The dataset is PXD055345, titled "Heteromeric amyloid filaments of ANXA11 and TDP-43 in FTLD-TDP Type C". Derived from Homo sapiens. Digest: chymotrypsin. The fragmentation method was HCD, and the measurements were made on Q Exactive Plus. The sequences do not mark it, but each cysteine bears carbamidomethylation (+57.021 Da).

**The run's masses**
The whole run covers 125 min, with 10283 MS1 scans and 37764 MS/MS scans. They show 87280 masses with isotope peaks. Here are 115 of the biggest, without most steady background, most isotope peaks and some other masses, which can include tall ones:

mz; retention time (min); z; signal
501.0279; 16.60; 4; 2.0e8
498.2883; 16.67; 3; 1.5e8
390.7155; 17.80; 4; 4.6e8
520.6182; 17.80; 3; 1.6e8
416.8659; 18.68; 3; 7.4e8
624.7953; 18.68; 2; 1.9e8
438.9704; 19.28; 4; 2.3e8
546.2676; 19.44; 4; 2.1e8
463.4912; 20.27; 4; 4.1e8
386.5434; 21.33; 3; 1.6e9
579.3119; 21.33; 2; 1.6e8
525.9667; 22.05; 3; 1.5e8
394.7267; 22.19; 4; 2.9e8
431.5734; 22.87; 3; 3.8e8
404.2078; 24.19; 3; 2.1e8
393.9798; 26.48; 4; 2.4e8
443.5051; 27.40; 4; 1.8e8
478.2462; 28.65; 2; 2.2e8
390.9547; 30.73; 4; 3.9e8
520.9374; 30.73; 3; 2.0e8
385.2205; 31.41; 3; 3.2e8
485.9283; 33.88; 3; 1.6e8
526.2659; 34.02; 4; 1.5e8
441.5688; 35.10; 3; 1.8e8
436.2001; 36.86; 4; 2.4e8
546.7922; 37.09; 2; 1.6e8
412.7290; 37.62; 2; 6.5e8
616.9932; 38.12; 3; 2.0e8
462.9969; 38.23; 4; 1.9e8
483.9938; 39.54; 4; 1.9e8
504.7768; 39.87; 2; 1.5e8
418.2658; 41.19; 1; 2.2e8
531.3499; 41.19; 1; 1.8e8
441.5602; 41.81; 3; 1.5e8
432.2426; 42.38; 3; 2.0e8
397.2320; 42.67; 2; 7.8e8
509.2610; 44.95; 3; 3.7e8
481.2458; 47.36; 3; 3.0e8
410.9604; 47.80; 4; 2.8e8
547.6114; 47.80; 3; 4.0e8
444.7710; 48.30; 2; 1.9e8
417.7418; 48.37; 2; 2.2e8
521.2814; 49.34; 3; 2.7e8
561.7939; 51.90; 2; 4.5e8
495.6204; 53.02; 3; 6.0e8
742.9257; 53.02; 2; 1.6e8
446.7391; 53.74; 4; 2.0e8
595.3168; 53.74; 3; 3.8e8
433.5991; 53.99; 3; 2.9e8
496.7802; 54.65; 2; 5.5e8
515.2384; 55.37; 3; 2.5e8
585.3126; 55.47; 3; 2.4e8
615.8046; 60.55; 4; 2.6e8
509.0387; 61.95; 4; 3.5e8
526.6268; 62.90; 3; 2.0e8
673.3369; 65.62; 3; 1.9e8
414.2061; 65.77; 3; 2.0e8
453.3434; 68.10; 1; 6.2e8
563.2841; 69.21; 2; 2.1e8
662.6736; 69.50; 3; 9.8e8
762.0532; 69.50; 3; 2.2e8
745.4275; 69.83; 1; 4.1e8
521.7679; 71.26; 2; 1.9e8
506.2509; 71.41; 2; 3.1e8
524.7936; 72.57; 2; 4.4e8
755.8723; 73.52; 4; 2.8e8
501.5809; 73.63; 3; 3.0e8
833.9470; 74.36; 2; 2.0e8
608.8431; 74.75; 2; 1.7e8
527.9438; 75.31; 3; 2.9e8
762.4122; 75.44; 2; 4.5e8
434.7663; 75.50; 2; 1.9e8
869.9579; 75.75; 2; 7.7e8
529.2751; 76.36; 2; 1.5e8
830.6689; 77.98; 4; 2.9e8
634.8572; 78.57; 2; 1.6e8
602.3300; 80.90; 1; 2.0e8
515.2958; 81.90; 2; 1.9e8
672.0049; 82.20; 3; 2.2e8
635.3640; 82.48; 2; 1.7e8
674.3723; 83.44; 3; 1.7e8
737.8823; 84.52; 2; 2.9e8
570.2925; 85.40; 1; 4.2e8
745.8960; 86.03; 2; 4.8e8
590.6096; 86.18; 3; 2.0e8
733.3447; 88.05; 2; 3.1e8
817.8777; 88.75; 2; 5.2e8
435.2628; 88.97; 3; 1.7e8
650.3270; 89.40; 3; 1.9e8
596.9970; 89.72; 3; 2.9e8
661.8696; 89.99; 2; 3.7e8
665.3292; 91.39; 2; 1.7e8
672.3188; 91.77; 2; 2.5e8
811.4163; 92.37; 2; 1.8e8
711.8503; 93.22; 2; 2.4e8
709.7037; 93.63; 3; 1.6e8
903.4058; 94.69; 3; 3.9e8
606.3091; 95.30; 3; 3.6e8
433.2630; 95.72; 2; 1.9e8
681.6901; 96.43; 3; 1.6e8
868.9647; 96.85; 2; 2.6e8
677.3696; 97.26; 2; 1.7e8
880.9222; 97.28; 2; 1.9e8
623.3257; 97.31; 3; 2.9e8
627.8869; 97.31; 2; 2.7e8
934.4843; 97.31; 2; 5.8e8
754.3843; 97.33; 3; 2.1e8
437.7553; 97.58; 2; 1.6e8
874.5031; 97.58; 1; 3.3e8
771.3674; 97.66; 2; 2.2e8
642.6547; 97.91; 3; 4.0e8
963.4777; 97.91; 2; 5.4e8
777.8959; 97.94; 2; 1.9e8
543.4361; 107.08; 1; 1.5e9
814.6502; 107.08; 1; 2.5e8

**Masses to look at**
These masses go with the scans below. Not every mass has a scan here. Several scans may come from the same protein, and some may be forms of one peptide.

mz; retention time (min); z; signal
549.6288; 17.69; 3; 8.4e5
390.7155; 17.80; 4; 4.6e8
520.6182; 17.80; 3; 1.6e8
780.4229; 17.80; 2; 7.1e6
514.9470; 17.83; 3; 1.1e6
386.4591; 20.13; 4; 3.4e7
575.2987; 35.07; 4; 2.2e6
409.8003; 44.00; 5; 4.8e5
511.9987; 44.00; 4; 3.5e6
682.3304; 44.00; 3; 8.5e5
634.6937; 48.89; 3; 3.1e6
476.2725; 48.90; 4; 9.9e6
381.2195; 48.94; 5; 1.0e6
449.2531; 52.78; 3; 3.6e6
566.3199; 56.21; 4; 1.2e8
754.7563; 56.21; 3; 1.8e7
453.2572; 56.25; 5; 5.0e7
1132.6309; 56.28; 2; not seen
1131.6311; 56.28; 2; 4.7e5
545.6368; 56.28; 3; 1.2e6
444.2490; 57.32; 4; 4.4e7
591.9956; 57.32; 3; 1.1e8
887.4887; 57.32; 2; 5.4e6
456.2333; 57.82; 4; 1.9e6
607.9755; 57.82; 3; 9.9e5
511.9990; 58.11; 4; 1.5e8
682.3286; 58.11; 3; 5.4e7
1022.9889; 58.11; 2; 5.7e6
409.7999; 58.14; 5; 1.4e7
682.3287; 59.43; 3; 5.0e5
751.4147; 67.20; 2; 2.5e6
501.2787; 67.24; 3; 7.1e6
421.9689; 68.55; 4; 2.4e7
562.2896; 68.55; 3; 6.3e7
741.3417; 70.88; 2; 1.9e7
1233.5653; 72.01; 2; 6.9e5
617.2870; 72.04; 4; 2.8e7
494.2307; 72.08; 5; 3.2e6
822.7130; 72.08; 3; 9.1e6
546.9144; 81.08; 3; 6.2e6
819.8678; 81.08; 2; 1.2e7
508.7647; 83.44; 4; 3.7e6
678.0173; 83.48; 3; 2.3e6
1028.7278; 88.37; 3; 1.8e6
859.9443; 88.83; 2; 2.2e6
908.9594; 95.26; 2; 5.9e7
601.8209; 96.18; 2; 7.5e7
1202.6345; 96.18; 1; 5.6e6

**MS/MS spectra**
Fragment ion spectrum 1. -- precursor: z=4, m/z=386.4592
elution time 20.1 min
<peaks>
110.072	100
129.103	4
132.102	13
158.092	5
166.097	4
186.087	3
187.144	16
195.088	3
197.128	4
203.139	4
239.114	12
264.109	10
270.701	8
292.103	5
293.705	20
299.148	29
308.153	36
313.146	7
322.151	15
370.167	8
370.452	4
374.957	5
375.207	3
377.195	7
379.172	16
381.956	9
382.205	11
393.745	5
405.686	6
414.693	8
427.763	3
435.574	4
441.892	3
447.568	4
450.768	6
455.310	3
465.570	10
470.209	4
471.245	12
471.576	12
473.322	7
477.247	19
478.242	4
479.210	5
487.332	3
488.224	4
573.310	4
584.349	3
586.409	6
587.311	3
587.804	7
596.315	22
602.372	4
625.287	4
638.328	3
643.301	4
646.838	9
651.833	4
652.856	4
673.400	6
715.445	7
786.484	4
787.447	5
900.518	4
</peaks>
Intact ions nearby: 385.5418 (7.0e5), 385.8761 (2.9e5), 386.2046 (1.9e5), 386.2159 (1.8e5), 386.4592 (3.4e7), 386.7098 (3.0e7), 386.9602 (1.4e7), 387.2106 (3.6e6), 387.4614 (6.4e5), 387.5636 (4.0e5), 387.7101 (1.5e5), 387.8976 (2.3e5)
Potential peptides: {"HTIN[-17.0265]GHNAEVRKAL": "fair"}
Peak annotations: 110.072 imm. H, 132.102 y1, 158.092 int. NA-CO, 186.087 int. NA, 195.088 int. GH, 203.139 y2, 239.114 b2, 292.103 int. N[-17.0265]GH, 293.705 y5++, 313.146 b6-H2O++, 322.151 b6++, 370.167 b7-H2O++, 379.172 b7++, 381.956 p-H2O++++, 382.205 p-NH3++++, 393.745 y7++, 405.686 b8-H2O++, 414.693 b8++, 435.574 y12+++, 447.568 b12+++, 450.768 y8++, 455.310 int. VRKA, 470.209 b9-H2O++, 471.245 b13+++, 471.576 b13+++ isotope, 479.210 b9++, 487.332 y4, 488.224 b5-H2O, 586.409 y5, 587.311 y11-H2O++, 587.804 y11-NH3++, 596.315 y11++, 625.287 b6-H2O, 643.301 b6, 652.856 y12++, 715.445 y6, 786.484 y7, 900.518 y8

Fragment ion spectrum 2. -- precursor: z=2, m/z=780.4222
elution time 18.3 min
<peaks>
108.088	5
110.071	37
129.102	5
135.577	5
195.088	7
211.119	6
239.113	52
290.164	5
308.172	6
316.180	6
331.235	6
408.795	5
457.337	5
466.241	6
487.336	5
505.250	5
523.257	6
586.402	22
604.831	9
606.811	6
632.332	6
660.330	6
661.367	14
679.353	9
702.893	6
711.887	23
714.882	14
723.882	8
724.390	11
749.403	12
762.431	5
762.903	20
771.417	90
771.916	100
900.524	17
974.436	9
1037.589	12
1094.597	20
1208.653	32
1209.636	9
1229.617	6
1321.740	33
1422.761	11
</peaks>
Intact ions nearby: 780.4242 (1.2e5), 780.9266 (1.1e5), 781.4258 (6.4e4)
Potential peptides: {"HTINGHNAEVRKAL": "firm"}
Peak annotations: 110.071 imm. H, 195.088 int. GH, 211.119 a2, 239.113 b2, 331.235 y3, 466.241 b4, 487.336 y4, 505.250 b5-H2O, 523.257 b5, 586.402 y5, 604.831 y11++, 660.330 b6, 661.367 y12++, 679.353 b12++, 702.893 y13-H2O++, 711.887 y13++, 714.882 b13++, 771.417 p-H2O++, 771.916 p-NH3++, 900.524 y8, 974.436 b9, 1037.589 y9, 1094.597 y10, 1208.653 y11, 1229.617 b11, 1321.740 y12, 1422.761 y13

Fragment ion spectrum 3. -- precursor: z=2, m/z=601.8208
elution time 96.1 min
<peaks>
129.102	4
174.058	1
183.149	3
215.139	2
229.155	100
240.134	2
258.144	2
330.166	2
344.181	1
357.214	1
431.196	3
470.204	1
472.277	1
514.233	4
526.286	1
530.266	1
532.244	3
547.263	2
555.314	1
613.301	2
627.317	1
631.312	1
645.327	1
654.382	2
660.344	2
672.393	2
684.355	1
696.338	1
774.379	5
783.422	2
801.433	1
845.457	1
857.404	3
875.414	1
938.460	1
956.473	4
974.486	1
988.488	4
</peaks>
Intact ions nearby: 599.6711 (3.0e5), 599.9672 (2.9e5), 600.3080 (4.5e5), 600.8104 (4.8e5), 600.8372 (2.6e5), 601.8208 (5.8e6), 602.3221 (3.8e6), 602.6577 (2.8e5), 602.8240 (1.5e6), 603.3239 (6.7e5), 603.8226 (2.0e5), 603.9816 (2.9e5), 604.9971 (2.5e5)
Potential peptides: {"[+42.0106]-MEKTLETVPL": "firm"}
Peak annotations: 174.058 b1, 215.139 int. TL, 229.155 y2, 240.134 int. EK-H2O, 258.144 int. EK, 330.166 int. ETV, 344.181 int. TLE, 431.196 b3, 472.277 int. EKTL, 514.233 b4-H2O, 532.244 b4, 627.317 b5-H2O, 645.327 b5, 857.404 b7-H2O, 875.414 b7, 956.473 b8-H2O, 974.486 b8

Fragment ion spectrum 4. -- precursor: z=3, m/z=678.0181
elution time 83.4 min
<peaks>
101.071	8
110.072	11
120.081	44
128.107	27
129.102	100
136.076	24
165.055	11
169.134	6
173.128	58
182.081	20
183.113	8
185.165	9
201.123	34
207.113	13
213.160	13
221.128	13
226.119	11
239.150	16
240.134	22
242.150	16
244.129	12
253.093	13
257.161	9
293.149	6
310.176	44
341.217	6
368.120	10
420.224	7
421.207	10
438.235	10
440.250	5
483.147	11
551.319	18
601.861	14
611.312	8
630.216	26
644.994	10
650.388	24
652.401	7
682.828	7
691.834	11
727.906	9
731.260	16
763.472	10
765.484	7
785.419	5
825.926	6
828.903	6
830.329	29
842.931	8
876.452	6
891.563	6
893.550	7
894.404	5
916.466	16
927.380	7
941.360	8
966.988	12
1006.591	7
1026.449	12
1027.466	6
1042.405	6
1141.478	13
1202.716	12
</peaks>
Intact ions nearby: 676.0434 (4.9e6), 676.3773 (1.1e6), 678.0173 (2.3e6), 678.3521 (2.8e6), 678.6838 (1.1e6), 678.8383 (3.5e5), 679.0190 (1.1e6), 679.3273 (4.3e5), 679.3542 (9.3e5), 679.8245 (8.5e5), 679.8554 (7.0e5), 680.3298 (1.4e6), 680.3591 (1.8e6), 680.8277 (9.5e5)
Potential peptides: {"VTFDDHDPVDKIVLQKY": "firm"}
Peak annotations: 101.071 imm. Q, 110.072 imm. H, 120.081 imm. F, 136.076 imm. Y, 173.128 a2, 182.081 y1, 183.113 b2-H2O, 185.165 int. IV-CO, 201.123 b2, 213.160 int. IV, 242.150 int. LQ, 244.129 int. DK, 253.093 int. DH, 257.161 int. QK, 293.149 y2-NH3, 310.176 y2, 341.217 int. VLQ, 368.120 int. DDH, 420.224 y3-H2O, 421.207 y3-NH3, 438.235 y3, 440.250 int. PVDK, 483.147 int. DDHD, 551.319 y4, 601.861 y10++, 611.312 y15+++, 644.994 y16+++, 650.388 y5, 652.401 int. PVDKIV, 682.828 b12-H2O++, 691.834 b12++, 727.906 y12++, 763.472 y6, 785.419 y13++, 830.329 b7, 842.931 y14++, 891.563 y7, 916.466 y15++, 927.380 b8, 966.988 y16++, 1006.591 y8, 1026.449 b9, 1141.478 b10, 1202.716 y10

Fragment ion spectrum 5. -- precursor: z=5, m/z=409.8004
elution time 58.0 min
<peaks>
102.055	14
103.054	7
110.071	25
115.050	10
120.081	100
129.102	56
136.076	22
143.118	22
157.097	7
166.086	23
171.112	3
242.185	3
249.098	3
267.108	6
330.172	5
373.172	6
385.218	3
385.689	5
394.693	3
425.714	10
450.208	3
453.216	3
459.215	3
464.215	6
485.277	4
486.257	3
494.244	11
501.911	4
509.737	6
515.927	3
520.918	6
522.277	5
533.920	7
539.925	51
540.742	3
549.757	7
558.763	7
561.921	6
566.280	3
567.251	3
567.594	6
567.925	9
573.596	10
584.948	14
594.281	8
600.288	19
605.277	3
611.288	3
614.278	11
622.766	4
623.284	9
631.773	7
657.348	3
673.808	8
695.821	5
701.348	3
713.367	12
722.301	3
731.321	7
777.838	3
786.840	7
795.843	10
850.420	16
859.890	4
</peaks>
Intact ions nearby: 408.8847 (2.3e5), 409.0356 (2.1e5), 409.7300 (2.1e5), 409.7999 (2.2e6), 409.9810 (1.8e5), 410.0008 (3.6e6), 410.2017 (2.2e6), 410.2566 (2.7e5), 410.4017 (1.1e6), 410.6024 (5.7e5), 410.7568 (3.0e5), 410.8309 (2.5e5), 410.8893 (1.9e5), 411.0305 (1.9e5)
Potential peptides: {"VGGIKEDTEEHHLRDYF": "firm"}
Peak annotations: 102.055 imm. E, 110.071 imm. H, 115.050 int. GG, 120.081 imm. F, 129.102 a2, 136.076 imm. Y, 143.118 int. GI-CO, 157.097 b2, 166.086 y1, 171.112 int. GI, 242.185 int. IK, 249.098 int. EH-H2O, 267.108 int. EH, 373.172 int. KED, 385.218 int. LRD, 425.714 y6++, 486.257 int. IKED, 494.244 y7++, 522.277 int. HLRD, 549.757 y8-H2O++, 558.763 y8++, 573.596 y13+++, 611.288 y14+++, 614.278 y9-H2O++, 623.284 y9++, 673.808 y10++, 713.367 y5, 731.321 y11++, 786.840 y12-H2O++, 795.843 y12++, 850.420 y6, 859.890 y13++

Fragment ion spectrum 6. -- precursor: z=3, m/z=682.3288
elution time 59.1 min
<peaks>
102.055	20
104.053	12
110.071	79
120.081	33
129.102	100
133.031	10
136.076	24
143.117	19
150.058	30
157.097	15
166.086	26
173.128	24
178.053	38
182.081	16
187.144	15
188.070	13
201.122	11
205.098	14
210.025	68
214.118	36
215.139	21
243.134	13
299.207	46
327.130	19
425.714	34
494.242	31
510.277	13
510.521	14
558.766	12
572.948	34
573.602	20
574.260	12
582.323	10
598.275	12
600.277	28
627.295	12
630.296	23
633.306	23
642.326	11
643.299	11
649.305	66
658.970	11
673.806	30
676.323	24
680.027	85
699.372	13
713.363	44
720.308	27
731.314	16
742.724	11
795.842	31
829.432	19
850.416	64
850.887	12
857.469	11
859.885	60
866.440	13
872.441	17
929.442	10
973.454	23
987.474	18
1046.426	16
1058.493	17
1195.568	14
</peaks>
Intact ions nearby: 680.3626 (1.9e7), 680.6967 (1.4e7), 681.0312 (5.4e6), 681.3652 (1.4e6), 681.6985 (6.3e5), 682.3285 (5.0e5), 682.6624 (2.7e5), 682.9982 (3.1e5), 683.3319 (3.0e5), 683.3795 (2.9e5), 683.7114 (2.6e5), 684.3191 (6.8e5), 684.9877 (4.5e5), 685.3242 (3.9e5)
The same neutral mass as scan 5, at another charge. The peaks in common include that scan's y6, y6++, y7++, y8++, y10++, y11++, y12++ and y13++.
Potential peptides: {"VGGIKEDTEEHHLRDYF": "firm"}
Peak annotations: 102.055 imm. E, 110.071 imm. H, 120.081 imm. F, 129.102 a2, 136.076 imm. Y, 157.097 b2, 166.086 y1, 214.118 b3, 299.207 int. GIK, 425.714 y6++, 494.242 y7++, 558.766 y8++, 598.275 b11++, 600.277 y4, 630.296 y15+++, 649.305 y16+++, 673.806 y10++, 676.323 p-H2O+++, 699.372 b7, 713.363 y5, 731.314 y11++, 795.842 y12++, 850.416 y6, 850.887 y13-H2O++, 859.885 y13++, 929.442 b9, 973.454 y16++, 987.474 y7, 1058.493 b10, 1195.568 b11

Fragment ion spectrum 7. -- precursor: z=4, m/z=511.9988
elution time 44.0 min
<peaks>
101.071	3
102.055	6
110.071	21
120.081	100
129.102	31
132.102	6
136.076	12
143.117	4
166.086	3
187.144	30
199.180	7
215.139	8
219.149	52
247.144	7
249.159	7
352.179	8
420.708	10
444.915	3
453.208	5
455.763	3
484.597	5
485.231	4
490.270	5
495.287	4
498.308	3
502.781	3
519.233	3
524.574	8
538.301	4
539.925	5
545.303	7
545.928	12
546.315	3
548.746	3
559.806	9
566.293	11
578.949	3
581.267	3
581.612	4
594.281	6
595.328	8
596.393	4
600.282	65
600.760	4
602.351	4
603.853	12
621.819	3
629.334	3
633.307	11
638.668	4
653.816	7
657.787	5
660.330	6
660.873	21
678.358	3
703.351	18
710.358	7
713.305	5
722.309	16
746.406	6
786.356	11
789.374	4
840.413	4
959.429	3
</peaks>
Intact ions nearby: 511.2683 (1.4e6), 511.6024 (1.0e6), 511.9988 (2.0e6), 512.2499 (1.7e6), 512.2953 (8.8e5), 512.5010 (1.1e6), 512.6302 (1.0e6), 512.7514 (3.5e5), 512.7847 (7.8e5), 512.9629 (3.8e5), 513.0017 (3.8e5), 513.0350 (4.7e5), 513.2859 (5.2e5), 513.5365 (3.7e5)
Potential peptides: {"FVGGIKEDTEEHHLRDY": "firm"}
Peak annotations: 102.055 imm. E, 110.071 imm. H, 120.081 imm. F, 136.076 imm. Y, 219.149 a2, 247.144 b2, 352.179 y5++, 420.708 y6++, 453.208 y3, 485.231 y7++, 524.574 y12+++, 566.293 y4, 594.281 b11-H2O++, 633.307 y16+++, 657.787 y10++, 703.351 y5, 713.305 y11-H2O++, 722.309 y11++, 786.356 y12++, 840.413 y6

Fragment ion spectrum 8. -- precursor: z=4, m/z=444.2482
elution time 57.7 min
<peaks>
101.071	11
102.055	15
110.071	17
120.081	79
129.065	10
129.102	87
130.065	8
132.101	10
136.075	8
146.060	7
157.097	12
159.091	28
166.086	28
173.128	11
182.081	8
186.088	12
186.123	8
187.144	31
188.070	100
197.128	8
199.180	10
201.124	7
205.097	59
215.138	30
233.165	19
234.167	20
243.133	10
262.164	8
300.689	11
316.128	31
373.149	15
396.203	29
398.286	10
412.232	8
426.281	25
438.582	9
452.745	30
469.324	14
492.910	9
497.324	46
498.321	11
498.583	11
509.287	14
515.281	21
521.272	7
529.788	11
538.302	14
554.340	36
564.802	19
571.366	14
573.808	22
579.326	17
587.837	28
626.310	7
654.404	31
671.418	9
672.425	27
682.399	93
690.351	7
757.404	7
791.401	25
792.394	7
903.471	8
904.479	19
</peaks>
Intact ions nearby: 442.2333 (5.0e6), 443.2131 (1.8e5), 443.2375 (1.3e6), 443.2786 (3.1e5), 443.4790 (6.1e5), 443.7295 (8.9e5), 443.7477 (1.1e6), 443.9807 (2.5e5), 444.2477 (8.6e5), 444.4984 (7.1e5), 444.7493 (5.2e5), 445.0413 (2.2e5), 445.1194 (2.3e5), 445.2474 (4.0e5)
Potential peptides: {"GKIDTIEIITDRQSGK": "good"}
Peak annotations: 101.071 imm. Q, 102.055 imm. E, 129.102 y1-H2O, 186.123 b2, 396.203 y7++, 452.745 y8++, 509.287 y9++, 515.281 b5, 564.802 y10-H2O++, 573.808 y10++, 690.351 y6, 757.404 b7, 791.401 y7, 904.479 y8

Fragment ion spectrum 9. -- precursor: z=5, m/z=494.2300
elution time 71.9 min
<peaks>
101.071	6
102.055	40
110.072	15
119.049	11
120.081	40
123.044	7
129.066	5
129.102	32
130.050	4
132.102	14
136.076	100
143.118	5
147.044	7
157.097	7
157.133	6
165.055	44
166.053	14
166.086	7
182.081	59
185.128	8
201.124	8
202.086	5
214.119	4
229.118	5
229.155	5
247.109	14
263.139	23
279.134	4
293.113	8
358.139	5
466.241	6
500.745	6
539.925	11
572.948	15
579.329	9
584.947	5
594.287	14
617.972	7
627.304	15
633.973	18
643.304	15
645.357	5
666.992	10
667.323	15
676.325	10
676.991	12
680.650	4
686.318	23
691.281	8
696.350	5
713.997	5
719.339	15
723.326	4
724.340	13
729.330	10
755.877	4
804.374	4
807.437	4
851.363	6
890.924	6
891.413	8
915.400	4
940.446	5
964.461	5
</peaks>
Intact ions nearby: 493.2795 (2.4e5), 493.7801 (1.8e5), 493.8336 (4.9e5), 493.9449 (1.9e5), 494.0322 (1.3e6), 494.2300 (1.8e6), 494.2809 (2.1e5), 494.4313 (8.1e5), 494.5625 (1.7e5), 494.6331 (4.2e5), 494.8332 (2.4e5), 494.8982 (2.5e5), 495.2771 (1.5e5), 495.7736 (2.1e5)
Potential peptides: {"VGGIKEDTEEHHLRDYFEEY as its M+1 isotope": "good"}
Peak annotations: 102.055 imm. E, 110.072 imm. H, 120.081 imm. F, 129.102 a2, 136.076 imm. Y, 157.097 b2, 182.081 y1, 214.119 b3, 293.113 y2-H2O, 572.948 b15+++, 627.304 b16+++, 676.325 b17+++, 719.339 b18+++, 940.446 b16++

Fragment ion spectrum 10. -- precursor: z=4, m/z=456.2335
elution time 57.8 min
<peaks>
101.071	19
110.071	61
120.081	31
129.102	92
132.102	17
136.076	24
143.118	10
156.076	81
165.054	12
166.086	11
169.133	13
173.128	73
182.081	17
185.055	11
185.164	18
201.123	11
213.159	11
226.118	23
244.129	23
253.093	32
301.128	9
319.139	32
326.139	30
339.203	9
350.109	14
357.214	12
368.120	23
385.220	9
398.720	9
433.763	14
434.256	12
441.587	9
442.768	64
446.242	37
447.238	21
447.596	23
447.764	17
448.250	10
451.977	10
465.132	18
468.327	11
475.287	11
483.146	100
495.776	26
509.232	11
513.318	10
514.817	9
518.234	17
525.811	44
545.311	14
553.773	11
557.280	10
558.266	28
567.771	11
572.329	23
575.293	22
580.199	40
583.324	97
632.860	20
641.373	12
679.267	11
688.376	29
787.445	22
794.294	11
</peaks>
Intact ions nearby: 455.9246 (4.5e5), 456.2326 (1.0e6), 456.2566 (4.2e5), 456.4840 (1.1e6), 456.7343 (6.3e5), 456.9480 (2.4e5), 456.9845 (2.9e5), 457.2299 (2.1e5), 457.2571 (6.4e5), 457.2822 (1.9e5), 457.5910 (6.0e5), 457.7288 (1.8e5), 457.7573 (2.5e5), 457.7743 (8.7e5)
Potential peptides: {"DDHDPVDKIVLQKYH": "firm"}
Peak annotations: 101.071 imm. Q, 110.071 imm. H, 136.076 imm. Y, 156.076 y1, 301.128 y2-H2O, 319.139 y2, 350.109 b3-H2O, 357.214 int. DKI, 368.120 b3, 398.720 y13++++, 447.238 y3, 451.977 p-NH3++++, 465.132 b4-H2O, 483.146 b4, 509.232 b9-H2O++, 514.817 y8++, 518.234 b9++, 557.280 y4-H2O, 558.266 y4-NH3, 567.771 b10++, 572.329 y9++, 575.293 y4, 580.199 b5, 679.267 b6, 688.376 y5, 787.445 y6, 794.294 b7

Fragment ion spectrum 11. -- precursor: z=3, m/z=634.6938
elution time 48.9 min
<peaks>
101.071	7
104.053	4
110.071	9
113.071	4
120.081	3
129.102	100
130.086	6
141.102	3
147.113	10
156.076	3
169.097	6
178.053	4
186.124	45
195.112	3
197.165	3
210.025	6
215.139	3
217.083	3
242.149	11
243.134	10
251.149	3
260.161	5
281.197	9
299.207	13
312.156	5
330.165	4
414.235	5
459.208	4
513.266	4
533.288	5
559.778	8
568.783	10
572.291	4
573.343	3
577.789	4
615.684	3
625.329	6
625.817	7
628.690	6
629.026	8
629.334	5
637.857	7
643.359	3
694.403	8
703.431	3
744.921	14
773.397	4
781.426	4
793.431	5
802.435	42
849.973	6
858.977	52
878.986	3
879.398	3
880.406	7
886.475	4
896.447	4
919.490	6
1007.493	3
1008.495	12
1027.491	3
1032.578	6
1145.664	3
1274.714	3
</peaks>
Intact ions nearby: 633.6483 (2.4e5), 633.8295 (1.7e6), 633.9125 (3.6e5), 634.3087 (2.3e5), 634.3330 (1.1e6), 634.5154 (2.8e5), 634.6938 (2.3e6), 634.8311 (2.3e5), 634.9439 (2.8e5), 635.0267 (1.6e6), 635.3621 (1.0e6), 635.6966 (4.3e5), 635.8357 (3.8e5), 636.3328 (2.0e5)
Relative to scan 8, the neutral mass is about 128.10 Da heavier. Shared peaks include that scan's b2. Moved by the same mass, divided by the ion's charge: that scan's y7 to 919.490 (y8 here), y8 to 1032.578 (y9 here), y10++ to 637.857 (y11++ here).
Potential peptides: {"GKIDTIEIITDRQSGKK": "firm"}
Peak annotations: 101.071 imm. Q, 129.102 y1-H2O, 130.086 y1-NH3, 141.102 b3-H2O++, 147.113 y1, 169.097 b2-NH3, 186.124 b2, 215.139 int. TI, 217.083 int. DT, 243.134 int. IE, 281.197 b3-H2O, 299.207 b3, 312.156 int. IDT-H2O, 330.165 int. IDT, 414.235 b4, 459.208 int. DTIE, 615.684 y16+++, 628.690 p-H2O+++, 629.026 p-H2O+++ isotope, 637.857 y11++, 694.403 y12++, 744.921 y13++, 793.431 y14-H2O++, 802.435 y14++, 849.973 y15-H2O++, 858.977 y15++, 919.490 y8, 1032.578 y9, 1145.664 y10, 1274.714 y11

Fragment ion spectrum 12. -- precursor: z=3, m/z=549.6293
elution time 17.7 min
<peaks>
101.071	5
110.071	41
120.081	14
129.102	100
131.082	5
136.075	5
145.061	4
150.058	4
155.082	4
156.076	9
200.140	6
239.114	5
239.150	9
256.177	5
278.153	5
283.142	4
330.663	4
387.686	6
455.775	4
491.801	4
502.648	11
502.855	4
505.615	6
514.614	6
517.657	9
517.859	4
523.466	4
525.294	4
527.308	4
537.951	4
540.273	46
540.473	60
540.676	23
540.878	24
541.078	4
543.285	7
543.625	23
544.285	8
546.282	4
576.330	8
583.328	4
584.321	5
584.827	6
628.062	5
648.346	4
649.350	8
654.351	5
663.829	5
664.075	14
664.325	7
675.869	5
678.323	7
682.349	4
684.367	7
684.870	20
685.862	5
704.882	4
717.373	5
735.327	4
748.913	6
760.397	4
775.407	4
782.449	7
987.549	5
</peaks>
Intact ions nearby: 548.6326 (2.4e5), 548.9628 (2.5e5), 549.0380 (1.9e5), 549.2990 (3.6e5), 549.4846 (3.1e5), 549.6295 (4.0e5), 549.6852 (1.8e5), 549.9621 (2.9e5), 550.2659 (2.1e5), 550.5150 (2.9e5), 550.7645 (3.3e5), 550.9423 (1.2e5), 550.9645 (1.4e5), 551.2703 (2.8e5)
Potential peptides: {"HTINGHNAEVRKALS": "speculative"}
Peak annotations: 110.071 imm. H, 239.114 b2, 330.663 b6++, 387.686 b7++, 543.625 p-H2O+++, 648.346 y12++, 704.882 y13++, 987.549 y9

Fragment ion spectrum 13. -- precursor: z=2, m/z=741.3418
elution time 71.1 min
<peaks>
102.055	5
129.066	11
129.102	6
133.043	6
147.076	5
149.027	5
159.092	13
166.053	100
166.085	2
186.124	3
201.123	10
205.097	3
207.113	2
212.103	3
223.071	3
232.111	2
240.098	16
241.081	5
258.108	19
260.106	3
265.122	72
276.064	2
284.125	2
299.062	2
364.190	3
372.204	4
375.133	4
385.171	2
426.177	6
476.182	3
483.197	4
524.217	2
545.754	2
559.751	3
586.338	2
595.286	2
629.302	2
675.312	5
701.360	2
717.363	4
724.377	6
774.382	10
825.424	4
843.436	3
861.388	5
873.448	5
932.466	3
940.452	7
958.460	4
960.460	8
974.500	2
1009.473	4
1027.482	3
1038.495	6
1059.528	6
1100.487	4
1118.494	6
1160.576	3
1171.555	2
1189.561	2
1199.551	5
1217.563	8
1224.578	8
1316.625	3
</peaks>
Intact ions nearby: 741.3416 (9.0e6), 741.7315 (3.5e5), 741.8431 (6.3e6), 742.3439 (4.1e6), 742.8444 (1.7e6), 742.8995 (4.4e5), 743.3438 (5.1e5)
Potential peptides: {"EQWGKLTDCVVM[+15.9949]": "firm"}
Peak annotations: 102.055 a1, 133.043 imm. C(cam), 159.092 imm. W, 166.053 y1, 186.124 int. GK, 201.123 y2-CH4SO, 232.111 int. CV-CO, 240.098 b2-H2O, 241.081 b2-NH3, 258.108 b2, 260.106 int. CV, 265.122 y2, 276.064 int. DC, 364.190 y3, 372.204 int. WGK, 375.133 int. DCV, 426.177 b3-H2O, 476.182 int. TDCV, 483.197 b4-H2O, 524.217 y4, 559.751 b9++, 629.302 b5, 724.377 b6-H2O, 825.424 b7-H2O, 843.436 b7, 940.452 b8-H2O, 958.460 b8, 974.500 y9-CH4SO, 1038.495 y9, 1100.487 b9-H2O, 1118.494 b9, 1160.576 y10-CH4SO, 1189.561 a10, 1199.551 b10-H2O, 1217.563 b10, 1224.578 y10, 1316.625 b11

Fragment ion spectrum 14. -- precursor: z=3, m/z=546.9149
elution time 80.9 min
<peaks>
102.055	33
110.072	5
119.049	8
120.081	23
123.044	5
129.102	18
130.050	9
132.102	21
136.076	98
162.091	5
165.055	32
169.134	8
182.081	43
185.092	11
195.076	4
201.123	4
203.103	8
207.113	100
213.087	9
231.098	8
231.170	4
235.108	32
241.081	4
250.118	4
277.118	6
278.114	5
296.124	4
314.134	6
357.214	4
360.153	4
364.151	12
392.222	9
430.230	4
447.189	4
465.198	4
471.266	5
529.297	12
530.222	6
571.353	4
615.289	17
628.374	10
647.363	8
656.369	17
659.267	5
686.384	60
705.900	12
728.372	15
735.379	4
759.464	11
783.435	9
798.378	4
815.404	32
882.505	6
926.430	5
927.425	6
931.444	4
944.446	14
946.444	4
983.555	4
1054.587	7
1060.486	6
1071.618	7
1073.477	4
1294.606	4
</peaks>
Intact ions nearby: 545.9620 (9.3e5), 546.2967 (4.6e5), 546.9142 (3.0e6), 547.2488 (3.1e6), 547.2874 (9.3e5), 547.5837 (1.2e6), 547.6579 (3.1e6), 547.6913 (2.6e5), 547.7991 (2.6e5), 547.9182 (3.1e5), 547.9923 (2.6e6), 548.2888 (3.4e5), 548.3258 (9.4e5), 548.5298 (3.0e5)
Potential peptides: {"SFETTEESLRNYY": "firm"}
Peak annotations: 102.055 imm. E, 120.081 imm. F, 136.076 imm. Y, 182.081 y1, 185.092 int. TT-H2O, 201.123 int. SL, 203.103 int. TT, 207.113 a2, 213.087 int. ET-H2O, 231.098 int. ET, 235.108 b2, 250.118 int. NY-CO, 277.118 int. FE, 278.114 int. NY, 364.151 b3, 447.189 b4-H2O, 465.198 b4, 471.266 int. SLRN, 615.289 y4, 728.372 y5, 798.378 y6-NH3, 815.404 y6, 926.430 y7-H2O, 927.425 y7-NH3, 944.446 y7
Likely also present: RLLSTDPVTAKEVVL [z=3] - 132.102 y1, 231.170 y2, 571.353 b5, 686.384 b6, 759.464 y7, 783.435 b7, 882.505 b8, 983.555 b9, 1054.587 b10

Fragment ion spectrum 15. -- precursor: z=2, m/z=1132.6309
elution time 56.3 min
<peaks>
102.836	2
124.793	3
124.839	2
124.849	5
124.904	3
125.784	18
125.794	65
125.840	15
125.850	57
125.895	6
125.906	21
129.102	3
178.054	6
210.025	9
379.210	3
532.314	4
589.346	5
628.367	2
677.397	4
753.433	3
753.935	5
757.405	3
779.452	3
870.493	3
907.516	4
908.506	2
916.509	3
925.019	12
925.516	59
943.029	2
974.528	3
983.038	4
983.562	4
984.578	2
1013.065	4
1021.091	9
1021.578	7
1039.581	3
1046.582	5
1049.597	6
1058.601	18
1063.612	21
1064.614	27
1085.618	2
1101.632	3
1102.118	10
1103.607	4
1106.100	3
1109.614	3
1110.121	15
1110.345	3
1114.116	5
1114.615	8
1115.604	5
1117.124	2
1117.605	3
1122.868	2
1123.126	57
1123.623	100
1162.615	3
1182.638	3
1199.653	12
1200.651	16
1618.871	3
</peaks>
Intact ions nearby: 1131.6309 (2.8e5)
Potential peptides: {"GKIDTIEIITDRQSGKKRGF as its M+2 isotope": "good"}
Peak annotations: 379.210 y3, 628.367 b6, 753.433 y13++, 753.935 y13++ isotope, 757.405 b7, 779.452 y7, 870.493 b8, 907.516 y8, 916.509 y16-NH3++, 925.019 y16++, 925.516 y16++ isotope, 1046.582 y9-NH3, 1063.612 y9, 1064.614 y9 isotope, 1123.126 p-NH3++, 1123.623 p-NH3++ isotope, 1199.653 b11, 1200.651 b11 isotope

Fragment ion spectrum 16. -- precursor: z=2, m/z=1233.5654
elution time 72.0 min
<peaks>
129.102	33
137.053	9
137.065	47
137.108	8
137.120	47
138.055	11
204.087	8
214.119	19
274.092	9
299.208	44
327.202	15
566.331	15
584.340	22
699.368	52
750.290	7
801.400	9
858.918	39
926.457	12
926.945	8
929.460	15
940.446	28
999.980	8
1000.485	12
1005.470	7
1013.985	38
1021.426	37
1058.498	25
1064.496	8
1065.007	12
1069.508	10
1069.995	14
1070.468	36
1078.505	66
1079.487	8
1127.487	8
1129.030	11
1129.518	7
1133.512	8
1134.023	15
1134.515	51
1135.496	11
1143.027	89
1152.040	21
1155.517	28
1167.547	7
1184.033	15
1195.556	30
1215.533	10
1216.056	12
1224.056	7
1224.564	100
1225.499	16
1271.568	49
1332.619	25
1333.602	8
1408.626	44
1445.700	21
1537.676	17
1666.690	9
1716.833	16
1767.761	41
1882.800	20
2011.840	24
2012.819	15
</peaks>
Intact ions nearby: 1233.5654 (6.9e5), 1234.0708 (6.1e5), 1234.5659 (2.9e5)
Against scan 5, the neutral mass is about 421.15 Da heavier. Moved by the same mass, divided by the ion's charge: scan 5's y5 to 1134.515 (y8 here), y6 to 1271.568 (y9 here), y13++ to 1070.468 (y16++ here).
Potential peptides: {"VGGIKEDTEEHHLRDYFEEY": "firm"}
Peak annotations: 129.102 a2, 214.119 b3, 299.208 a4, 327.202 b4, 566.331 b6-H2O, 584.340 b6, 699.368 b7, 750.290 y5, 801.400 b14++, 858.918 b15++, 929.460 b9, 940.446 b16++, 1005.470 b17-NH3++, 1013.985 b17++, 1021.426 y7, 1058.498 b10, 1069.508 b18-H2O++, 1069.995 b18-NH3++, 1070.468 y16++, 1078.505 b18++, 1134.023 b19-H2O++, 1134.515 y8, 1143.027 b19++, 1155.517 y18++, 1184.033 y19++, 1195.556 b11, 1224.564 p-H2O++, 1271.568 y9, 1332.619 b12, 1408.626 y10, 1445.700 b13, 1537.676 y11, 1716.833 b15, 1767.761 y13, 1882.800 y14, 2011.840 y15

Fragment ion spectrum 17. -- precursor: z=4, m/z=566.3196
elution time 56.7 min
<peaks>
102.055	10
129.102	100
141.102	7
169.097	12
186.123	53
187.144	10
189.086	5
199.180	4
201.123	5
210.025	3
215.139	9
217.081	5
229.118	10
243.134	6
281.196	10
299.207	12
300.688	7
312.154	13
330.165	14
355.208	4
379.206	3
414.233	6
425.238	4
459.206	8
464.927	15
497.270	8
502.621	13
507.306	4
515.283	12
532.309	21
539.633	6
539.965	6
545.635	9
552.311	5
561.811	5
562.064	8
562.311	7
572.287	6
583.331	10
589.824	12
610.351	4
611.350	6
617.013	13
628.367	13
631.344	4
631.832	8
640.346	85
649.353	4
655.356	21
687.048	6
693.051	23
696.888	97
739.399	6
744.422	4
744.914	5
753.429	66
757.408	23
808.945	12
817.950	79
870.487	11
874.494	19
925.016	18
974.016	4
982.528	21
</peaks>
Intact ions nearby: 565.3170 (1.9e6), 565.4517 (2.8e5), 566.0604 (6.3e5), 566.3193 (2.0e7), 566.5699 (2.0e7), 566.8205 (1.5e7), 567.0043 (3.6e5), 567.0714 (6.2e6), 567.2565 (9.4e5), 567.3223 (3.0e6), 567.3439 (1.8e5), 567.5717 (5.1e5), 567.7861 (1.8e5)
Compared with scan 11, the neutral mass is about 360.19 Da heavier. Recurring here: scan 11's b2, b3 and b4. Moved by the same mass, divided by the ion's charge: scan 11's y1 to 507.306 (y4 here), y11++ to 817.950 (y14++ here), y12++ to 874.494 (y15++ here), y13++ to 925.016 (y16++ here), y14++ to 982.528 (y17++ here).
Potential peptides: {"GKIDTIEIITDRQSGKKRGF": "firm"}
Peak annotations: 102.055 imm. E, 141.102 b3-H2O++, 169.097 b2-NH3, 186.123 b2, 187.144 int. TI-CO, 189.086 int. DT-CO, 201.123 int. ID-CO, 215.139 int. TI, 217.081 int. DT, 229.118 int. ID, 243.134 int. IE, 281.196 b3-H2O, 299.207 b3, 312.154 int. IDT-H2O, 330.165 int. IDT, 355.208 y9+++, 379.206 y3, 414.233 b4, 459.206 int. DTIE, 464.927 y12+++, 497.270 b5-H2O, 502.621 y13+++, 507.306 y4, 515.283 b5, 532.309 y9++, 545.635 y14+++, 561.811 p-H2O++++, 562.064 p-NH3++++, 562.311 p-NH3++++ isotope, 583.331 y15+++, 589.824 y10++, 610.351 b6-H2O, 617.013 y16+++, 628.367 b6, 631.344 y11-H2O++, 631.832 y11-NH3++, 640.346 y11++, 655.356 y17+++, 693.051 y18+++, 696.888 y12++, 739.399 b7-H2O, 744.422 y13-H2O++, 744.914 y13-NH3++, 753.429 y13++, 757.408 b7, 808.945 y14-H2O++, 817.950 y14++, 870.487 b8, 874.494 y15++, 925.016 y16++, 974.016 y17-NH3++, 982.528 y17++

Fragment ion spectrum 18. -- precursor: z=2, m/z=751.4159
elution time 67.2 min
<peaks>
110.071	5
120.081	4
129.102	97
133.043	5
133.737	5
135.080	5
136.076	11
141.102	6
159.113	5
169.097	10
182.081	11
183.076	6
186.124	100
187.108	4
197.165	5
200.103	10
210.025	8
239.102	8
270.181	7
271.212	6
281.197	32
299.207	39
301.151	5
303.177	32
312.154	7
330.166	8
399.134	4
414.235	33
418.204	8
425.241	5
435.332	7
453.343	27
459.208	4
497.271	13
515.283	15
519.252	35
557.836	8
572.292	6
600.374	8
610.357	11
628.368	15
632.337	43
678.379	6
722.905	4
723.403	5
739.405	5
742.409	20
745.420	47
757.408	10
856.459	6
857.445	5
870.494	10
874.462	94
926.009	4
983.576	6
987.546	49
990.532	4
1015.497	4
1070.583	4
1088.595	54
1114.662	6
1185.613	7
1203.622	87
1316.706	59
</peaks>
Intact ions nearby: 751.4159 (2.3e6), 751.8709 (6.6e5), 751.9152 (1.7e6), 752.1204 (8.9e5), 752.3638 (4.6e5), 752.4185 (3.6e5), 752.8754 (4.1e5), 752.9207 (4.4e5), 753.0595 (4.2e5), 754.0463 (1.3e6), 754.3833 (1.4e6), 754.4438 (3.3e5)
Against scan 8, the neutral mass is about 272.15 Da lighter. Recurring here: that scan's b2, b5 and b7. Moved by the same mass: that scan's y6 to 418.204 (y3 here), y7 to 519.252 (y4 here), y8 to 632.337 (y5 here).
Potential peptides: {"GKIDTIEIITDRQ": "firm"}
Peak annotations: 169.097 b2-NH3, 186.124 b2, 271.212 a3, 281.197 b3-H2O, 299.207 b3, 303.177 y2, 312.154 int. IDT-H2O, 330.166 int. IDT, 414.235 b4, 418.204 y3, 459.208 int. DTIE, 497.271 b5-H2O, 515.283 b5, 519.252 y4, 600.374 a6, 610.357 b6-H2O, 628.368 b6, 632.337 y5, 678.379 b12++, 722.905 y12++, 723.403 y12++ isotope, 739.405 b7-H2O, 742.409 p-H2O++, 745.420 y6, 757.408 b7, 856.459 y7-H2O, 870.494 b8, 874.462 y7, 983.576 b9, 987.546 y8, 1070.583 y9-H2O, 1088.595 y9, 1185.613 y10-H2O, 1203.622 y10, 1316.706 y11

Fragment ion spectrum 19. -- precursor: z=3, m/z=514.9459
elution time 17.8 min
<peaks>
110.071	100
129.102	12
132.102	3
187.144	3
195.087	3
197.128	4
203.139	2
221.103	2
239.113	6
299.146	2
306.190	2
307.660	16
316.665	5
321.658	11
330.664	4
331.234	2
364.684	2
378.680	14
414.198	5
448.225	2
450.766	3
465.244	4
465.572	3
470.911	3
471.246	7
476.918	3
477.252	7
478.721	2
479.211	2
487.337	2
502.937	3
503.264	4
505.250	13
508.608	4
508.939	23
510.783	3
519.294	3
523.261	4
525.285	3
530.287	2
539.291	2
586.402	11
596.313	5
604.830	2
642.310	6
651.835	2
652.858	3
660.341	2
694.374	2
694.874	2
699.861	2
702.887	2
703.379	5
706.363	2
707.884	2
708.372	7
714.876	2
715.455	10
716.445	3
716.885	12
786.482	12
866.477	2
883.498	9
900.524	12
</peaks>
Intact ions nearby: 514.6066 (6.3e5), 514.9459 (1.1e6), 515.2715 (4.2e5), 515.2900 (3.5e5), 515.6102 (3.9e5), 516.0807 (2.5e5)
Potential peptides: unassigned

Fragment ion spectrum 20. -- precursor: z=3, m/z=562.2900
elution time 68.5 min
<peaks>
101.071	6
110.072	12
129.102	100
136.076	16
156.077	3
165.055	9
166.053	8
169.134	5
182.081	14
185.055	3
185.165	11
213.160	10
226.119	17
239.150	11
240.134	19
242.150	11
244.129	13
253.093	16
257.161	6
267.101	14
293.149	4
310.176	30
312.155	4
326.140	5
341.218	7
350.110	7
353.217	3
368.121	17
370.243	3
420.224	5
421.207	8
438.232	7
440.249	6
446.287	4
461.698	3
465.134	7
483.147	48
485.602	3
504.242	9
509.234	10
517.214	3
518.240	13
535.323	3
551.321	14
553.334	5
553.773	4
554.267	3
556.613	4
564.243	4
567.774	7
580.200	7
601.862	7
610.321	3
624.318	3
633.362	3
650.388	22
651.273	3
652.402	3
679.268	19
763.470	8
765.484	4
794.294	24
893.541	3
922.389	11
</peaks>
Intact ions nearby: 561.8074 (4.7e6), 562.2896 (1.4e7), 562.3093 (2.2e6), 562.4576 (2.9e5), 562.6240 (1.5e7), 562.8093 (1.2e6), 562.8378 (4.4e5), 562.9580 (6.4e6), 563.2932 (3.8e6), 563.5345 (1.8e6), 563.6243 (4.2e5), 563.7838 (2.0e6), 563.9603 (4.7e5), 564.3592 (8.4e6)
Against scan 10, the neutral mass is about 137.06 Da lighter. The peaks in common include that scan's b3, b4, b5, b6, b7, b9++ and b10++. Moved by the same mass: scan 10's y2 to 182.081 (y1 here), y3 to 310.176 (y2 here), y4 to 438.232 (y3 here), y5 to 551.321 (y4 here), y6 to 650.388 (y5 here).
Potential peptides: {"DDHDPVDKIVLQKY": "firm"}
Peak annotations: 101.071 imm. Q, 110.072 imm. H, 136.076 imm. Y, 182.081 y1, 185.165 int. IV-CO, 213.160 int. IV, 242.150 int. LQ, 244.129 int. DK, 253.093 int. DH, 257.161 int. QK, 293.149 y2-NH3, 310.176 y2, 312.155 int. DPV, 341.218 int. VLQ, 350.110 b3-H2O, 368.121 b3, 370.243 int. LQK, 420.224 y3-H2O, 421.207 y3-NH3, 438.232 y3, 440.249 int. PVDK, 446.287 y7++, 461.698 b8++, 465.134 b4-H2O, 483.147 b4, 485.602 y12+++, 509.234 b9-H2O++, 518.240 b9++, 551.321 y4, 553.334 y9++, 556.613 p-NH3+++, 567.774 b10++, 580.200 b5, 601.862 y10++, 624.318 b11++, 633.362 y5-NH3, 650.388 y5, 651.273 a6, 652.402 int. PVDKIV, 679.268 b6, 763.470 y6, 794.294 b7, 922.389 b8

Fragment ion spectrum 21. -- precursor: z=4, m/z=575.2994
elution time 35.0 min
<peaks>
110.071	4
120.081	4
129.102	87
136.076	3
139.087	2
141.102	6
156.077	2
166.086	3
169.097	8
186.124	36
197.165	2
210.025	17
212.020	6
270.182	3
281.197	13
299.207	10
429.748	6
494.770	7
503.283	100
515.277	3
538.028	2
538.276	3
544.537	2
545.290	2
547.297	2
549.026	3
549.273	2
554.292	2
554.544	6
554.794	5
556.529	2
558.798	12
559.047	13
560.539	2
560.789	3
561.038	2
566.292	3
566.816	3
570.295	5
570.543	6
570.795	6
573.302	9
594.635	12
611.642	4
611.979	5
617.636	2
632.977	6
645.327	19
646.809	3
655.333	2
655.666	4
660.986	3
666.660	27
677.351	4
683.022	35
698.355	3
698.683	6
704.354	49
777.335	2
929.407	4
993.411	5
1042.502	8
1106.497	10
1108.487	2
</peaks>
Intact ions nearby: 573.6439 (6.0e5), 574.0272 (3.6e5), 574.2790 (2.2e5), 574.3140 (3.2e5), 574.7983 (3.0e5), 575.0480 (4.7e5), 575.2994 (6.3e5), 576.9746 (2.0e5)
Potential peptides: {"GKLTDCVVM[+15.9949]RDPASKRSRGF as its M+2 isotope": "good"}
Peak annotations: 120.081 imm. F, 141.102 b3-H2O++, 166.086 y1, 169.097 b2-NH3, 186.124 b2, 281.197 b3-H2O, 299.207 b3, 494.770 y9-NH3++, 503.283 y9++, 515.277 b5, 558.798 p-CH4SO++++, 559.047 p-CH4SO++++ isotope, 560.539 y19++++, 560.789 y19++++ isotope, 561.038 y19++++ 2nd isotope, 570.295 p-H2O++++, 570.543 p-NH3++++, 570.795 p-NH3++++ isotope, 594.635 y15+++, 632.977 y16+++, 666.660 y17+++, 704.354 y18+++

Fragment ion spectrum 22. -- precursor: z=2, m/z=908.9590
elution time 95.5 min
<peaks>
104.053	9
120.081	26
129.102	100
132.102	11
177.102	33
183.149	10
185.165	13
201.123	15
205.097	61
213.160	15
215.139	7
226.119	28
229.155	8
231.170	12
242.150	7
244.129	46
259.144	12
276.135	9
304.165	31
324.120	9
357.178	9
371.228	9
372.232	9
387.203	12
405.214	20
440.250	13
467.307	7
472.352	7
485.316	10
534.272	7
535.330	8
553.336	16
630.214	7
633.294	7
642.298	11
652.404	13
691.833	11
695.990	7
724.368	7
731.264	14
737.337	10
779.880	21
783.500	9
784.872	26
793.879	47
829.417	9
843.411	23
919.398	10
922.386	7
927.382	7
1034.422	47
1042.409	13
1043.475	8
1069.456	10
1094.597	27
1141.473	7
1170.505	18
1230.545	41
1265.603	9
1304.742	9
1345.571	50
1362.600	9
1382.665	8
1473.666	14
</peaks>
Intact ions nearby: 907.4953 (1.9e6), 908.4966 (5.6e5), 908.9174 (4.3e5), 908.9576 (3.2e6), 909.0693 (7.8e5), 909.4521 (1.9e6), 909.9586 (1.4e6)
Potential peptides: {"GFVTFDDHDPVDKIVL": "firm"}
Peak annotations: 120.081 imm. F, 132.102 y1, 177.102 a2, 201.123 int. VT, 205.097 b2, 213.160 y2-H2O, 231.170 y2, 244.129 int. DK, 304.165 b3, 387.203 b4-H2O, 405.214 b4, 440.250 int. PVDK, 472.352 y4, 534.272 b5-H2O, 553.336 int. PVDKI, 652.404 int. PVDKIV, 737.337 b13++, 783.500 y7, 784.872 b14-H2O++, 793.879 b14++, 843.411 b15++, 919.398 b8, 1034.422 b9, 1230.545 b11, 1345.571 b12, 1473.666 b13

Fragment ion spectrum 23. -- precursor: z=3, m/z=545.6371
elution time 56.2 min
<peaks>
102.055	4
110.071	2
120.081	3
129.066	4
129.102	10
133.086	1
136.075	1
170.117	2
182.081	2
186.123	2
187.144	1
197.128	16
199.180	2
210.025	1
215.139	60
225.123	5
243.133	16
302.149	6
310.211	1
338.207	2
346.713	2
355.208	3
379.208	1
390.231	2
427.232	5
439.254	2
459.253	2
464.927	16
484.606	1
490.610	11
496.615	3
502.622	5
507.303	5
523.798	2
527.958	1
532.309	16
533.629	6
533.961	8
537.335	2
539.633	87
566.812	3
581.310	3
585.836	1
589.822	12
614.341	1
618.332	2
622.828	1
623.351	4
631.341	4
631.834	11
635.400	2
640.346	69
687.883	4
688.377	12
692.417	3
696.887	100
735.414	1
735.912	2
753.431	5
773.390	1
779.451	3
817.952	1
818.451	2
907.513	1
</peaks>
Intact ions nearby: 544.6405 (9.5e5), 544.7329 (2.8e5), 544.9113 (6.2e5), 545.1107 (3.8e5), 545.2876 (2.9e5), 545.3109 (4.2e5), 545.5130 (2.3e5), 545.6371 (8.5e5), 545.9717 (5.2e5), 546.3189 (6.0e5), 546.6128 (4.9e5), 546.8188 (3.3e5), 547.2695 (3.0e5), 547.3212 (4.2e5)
Against scan 17, the neutral mass is about 627.36 Da lighter. The peaks in common include scan 17's y4, y9++, y10++, y11++, y12++, y12+++, y13++ and y13+++. Moved by the same mass: scan 17's b8 to 243.133 (b2 here).
Potential peptides: {"EIITDRQSGKKRGF": "firm"}
Peak annotations: 102.055 a1, 120.081 imm. F, 186.123 int. GK, 215.139 a2, 225.123 b2-H2O, 243.133 b2, 338.207 b3-H2O, 346.713 y6++, 379.208 y3, 390.231 y7++, 427.232 y11+++, 439.254 b4-H2O, 464.927 y12+++, 502.622 y13+++, 507.303 y4, 523.798 y9-NH3++, 532.309 y9++, 539.633 p-H2O+++, 581.310 y10-NH3++, 589.822 y10++, 631.341 y11-H2O++, 631.834 y11-NH3++, 635.400 y5, 640.346 y11++, 687.883 y12-H2O++, 688.377 y12-NH3++, 692.417 y6, 696.887 y12++, 735.414 b13++, 735.912 b13++ isotope, 753.431 y13++, 779.451 y7, 817.952 p++, 818.451 p++ isotope, 907.513 y8

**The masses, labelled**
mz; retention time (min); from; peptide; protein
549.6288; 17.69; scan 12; HTINGHNAEVRKALS (only a guess); HNRNPA2B1, if the peptide is right
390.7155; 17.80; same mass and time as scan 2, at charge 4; HTINGHNAEVRKAL; HNRNPA2B1
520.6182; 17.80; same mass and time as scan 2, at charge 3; HTINGHNAEVRKAL; HNRNPA2B1
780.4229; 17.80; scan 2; HTINGHNAEVRKAL; HNRNPA2B1
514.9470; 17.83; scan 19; unknown; -
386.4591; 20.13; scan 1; HTIN[-17.0265]GHNAEVRKAL (uncertain); HNRNPA2B1, if the peptide is right
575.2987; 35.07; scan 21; GKLTDCVVM[+15.9949]RDPASKRSRGF as its M+2 isotope; HNRNPA2B1
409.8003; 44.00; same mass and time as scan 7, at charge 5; FVGGIKEDTEEHHLRDY; HNRNPA2B1 (or a close relative)
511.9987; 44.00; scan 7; FVGGIKEDTEEHHLRDY; HNRNPA2B1 (or a close relative)
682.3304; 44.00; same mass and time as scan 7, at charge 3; FVGGIKEDTEEHHLRDY; HNRNPA2B1 (or a close relative)
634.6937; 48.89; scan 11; GKIDTIEIITDRQSGKK; HNRNPA2B1
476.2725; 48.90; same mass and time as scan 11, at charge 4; GKIDTIEIITDRQSGKK; HNRNPA2B1
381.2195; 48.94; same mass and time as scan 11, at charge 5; GKIDTIEIITDRQSGKK; HNRNPA2B1
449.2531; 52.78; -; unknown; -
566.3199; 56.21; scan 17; GKIDTIEIITDRQSGKKRGF; HNRNPA2B1
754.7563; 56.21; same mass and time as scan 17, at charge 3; GKIDTIEIITDRQSGKKRGF; HNRNPA2B1
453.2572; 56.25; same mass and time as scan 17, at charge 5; GKIDTIEIITDRQSGKKRGF; HNRNPA2B1
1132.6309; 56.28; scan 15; GKIDTIEIITDRQSGKKRGF as its M+2 isotope; HNRNPA2B1
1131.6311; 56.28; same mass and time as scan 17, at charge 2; GKIDTIEIITDRQSGKKRGF; HNRNPA2B1
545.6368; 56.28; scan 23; EIITDRQSGKKRGF; HNRNPA2B1
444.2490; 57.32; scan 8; GKIDTIEIITDRQSGK; HNRNPA2B1
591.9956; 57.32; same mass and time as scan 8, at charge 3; GKIDTIEIITDRQSGK; HNRNPA2B1
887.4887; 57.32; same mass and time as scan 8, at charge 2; GKIDTIEIITDRQSGK; HNRNPA2B1
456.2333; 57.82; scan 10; DDHDPVDKIVLQKYH; HNRNPA2B1
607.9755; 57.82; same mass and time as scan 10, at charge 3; DDHDPVDKIVLQKYH; HNRNPA2B1
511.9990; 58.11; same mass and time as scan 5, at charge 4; VGGIKEDTEEHHLRDYF; HNRNPA2B1 (or a close relative)
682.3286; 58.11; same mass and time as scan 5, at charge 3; VGGIKEDTEEHHLRDYF; HNRNPA2B1 (or a close relative)
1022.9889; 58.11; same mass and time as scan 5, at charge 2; VGGIKEDTEEHHLRDYF; HNRNPA2B1 (or a close relative)
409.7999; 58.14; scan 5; VGGIKEDTEEHHLRDYF; HNRNPA2B1 (or a close relative)
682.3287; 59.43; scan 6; VGGIKEDTEEHHLRDYF; HNRNPA2B1 (or a close relative)
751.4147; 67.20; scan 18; GKIDTIEIITDRQ; HNRNPA2B1
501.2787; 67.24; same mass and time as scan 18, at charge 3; GKIDTIEIITDRQ; HNRNPA2B1
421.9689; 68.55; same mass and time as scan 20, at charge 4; DDHDPVDKIVLQKY; HNRNPA2B1
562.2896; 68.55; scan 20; DDHDPVDKIVLQKY; HNRNPA2B1
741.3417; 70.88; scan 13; EQWGKLTDCVVM[+15.9949]; HNRNPA2B1
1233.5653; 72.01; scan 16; VGGIKEDTEEHHLRDYFEEY; HNRNPA2B1
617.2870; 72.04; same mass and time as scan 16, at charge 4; VGGIKEDTEEHHLRDYFEEY; HNRNPA2B1
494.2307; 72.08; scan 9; VGGIKEDTEEHHLRDYFEEY as its M+1 isotope; HNRNPA2B1
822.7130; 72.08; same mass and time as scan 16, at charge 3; VGGIKEDTEEHHLRDYFEEY; HNRNPA2B1
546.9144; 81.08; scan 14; SFETTEESLRNYY; HNRNPA2B1
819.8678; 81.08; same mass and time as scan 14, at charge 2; SFETTEESLRNYY; HNRNPA2B1
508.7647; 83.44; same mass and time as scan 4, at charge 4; VTFDDHDPVDKIVLQKY; HNRNPA2B1
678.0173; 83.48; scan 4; VTFDDHDPVDKIVLQKY; HNRNPA2B1
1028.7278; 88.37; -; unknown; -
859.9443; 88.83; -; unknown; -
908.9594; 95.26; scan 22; GFVTFDDHDPVDKIVL; HNRNPA2B1
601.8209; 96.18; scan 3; [+42.0106]-MEKTLETVPL; HNRNPA2B1
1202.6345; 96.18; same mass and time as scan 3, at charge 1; [+42.0106]-MEKTLETVPL; HNRNPA2B1

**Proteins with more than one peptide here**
- Scans 2, 3, 4, 5, 6, 7, 8, 9, 10, 11, 13, 14, 15, 16, 17, 18, 20, 21, 22 and 23: 17 peptides of Heterogeneous nuclear ribonucleoproteins A2/B1 (HNRNPA2B1, P22626). These scans cover residues 1-10, 29-64 and 115-188 of its 353 residues. 2 of the peptides could also come from a close relative. Scans 1 and 12 may belong here too.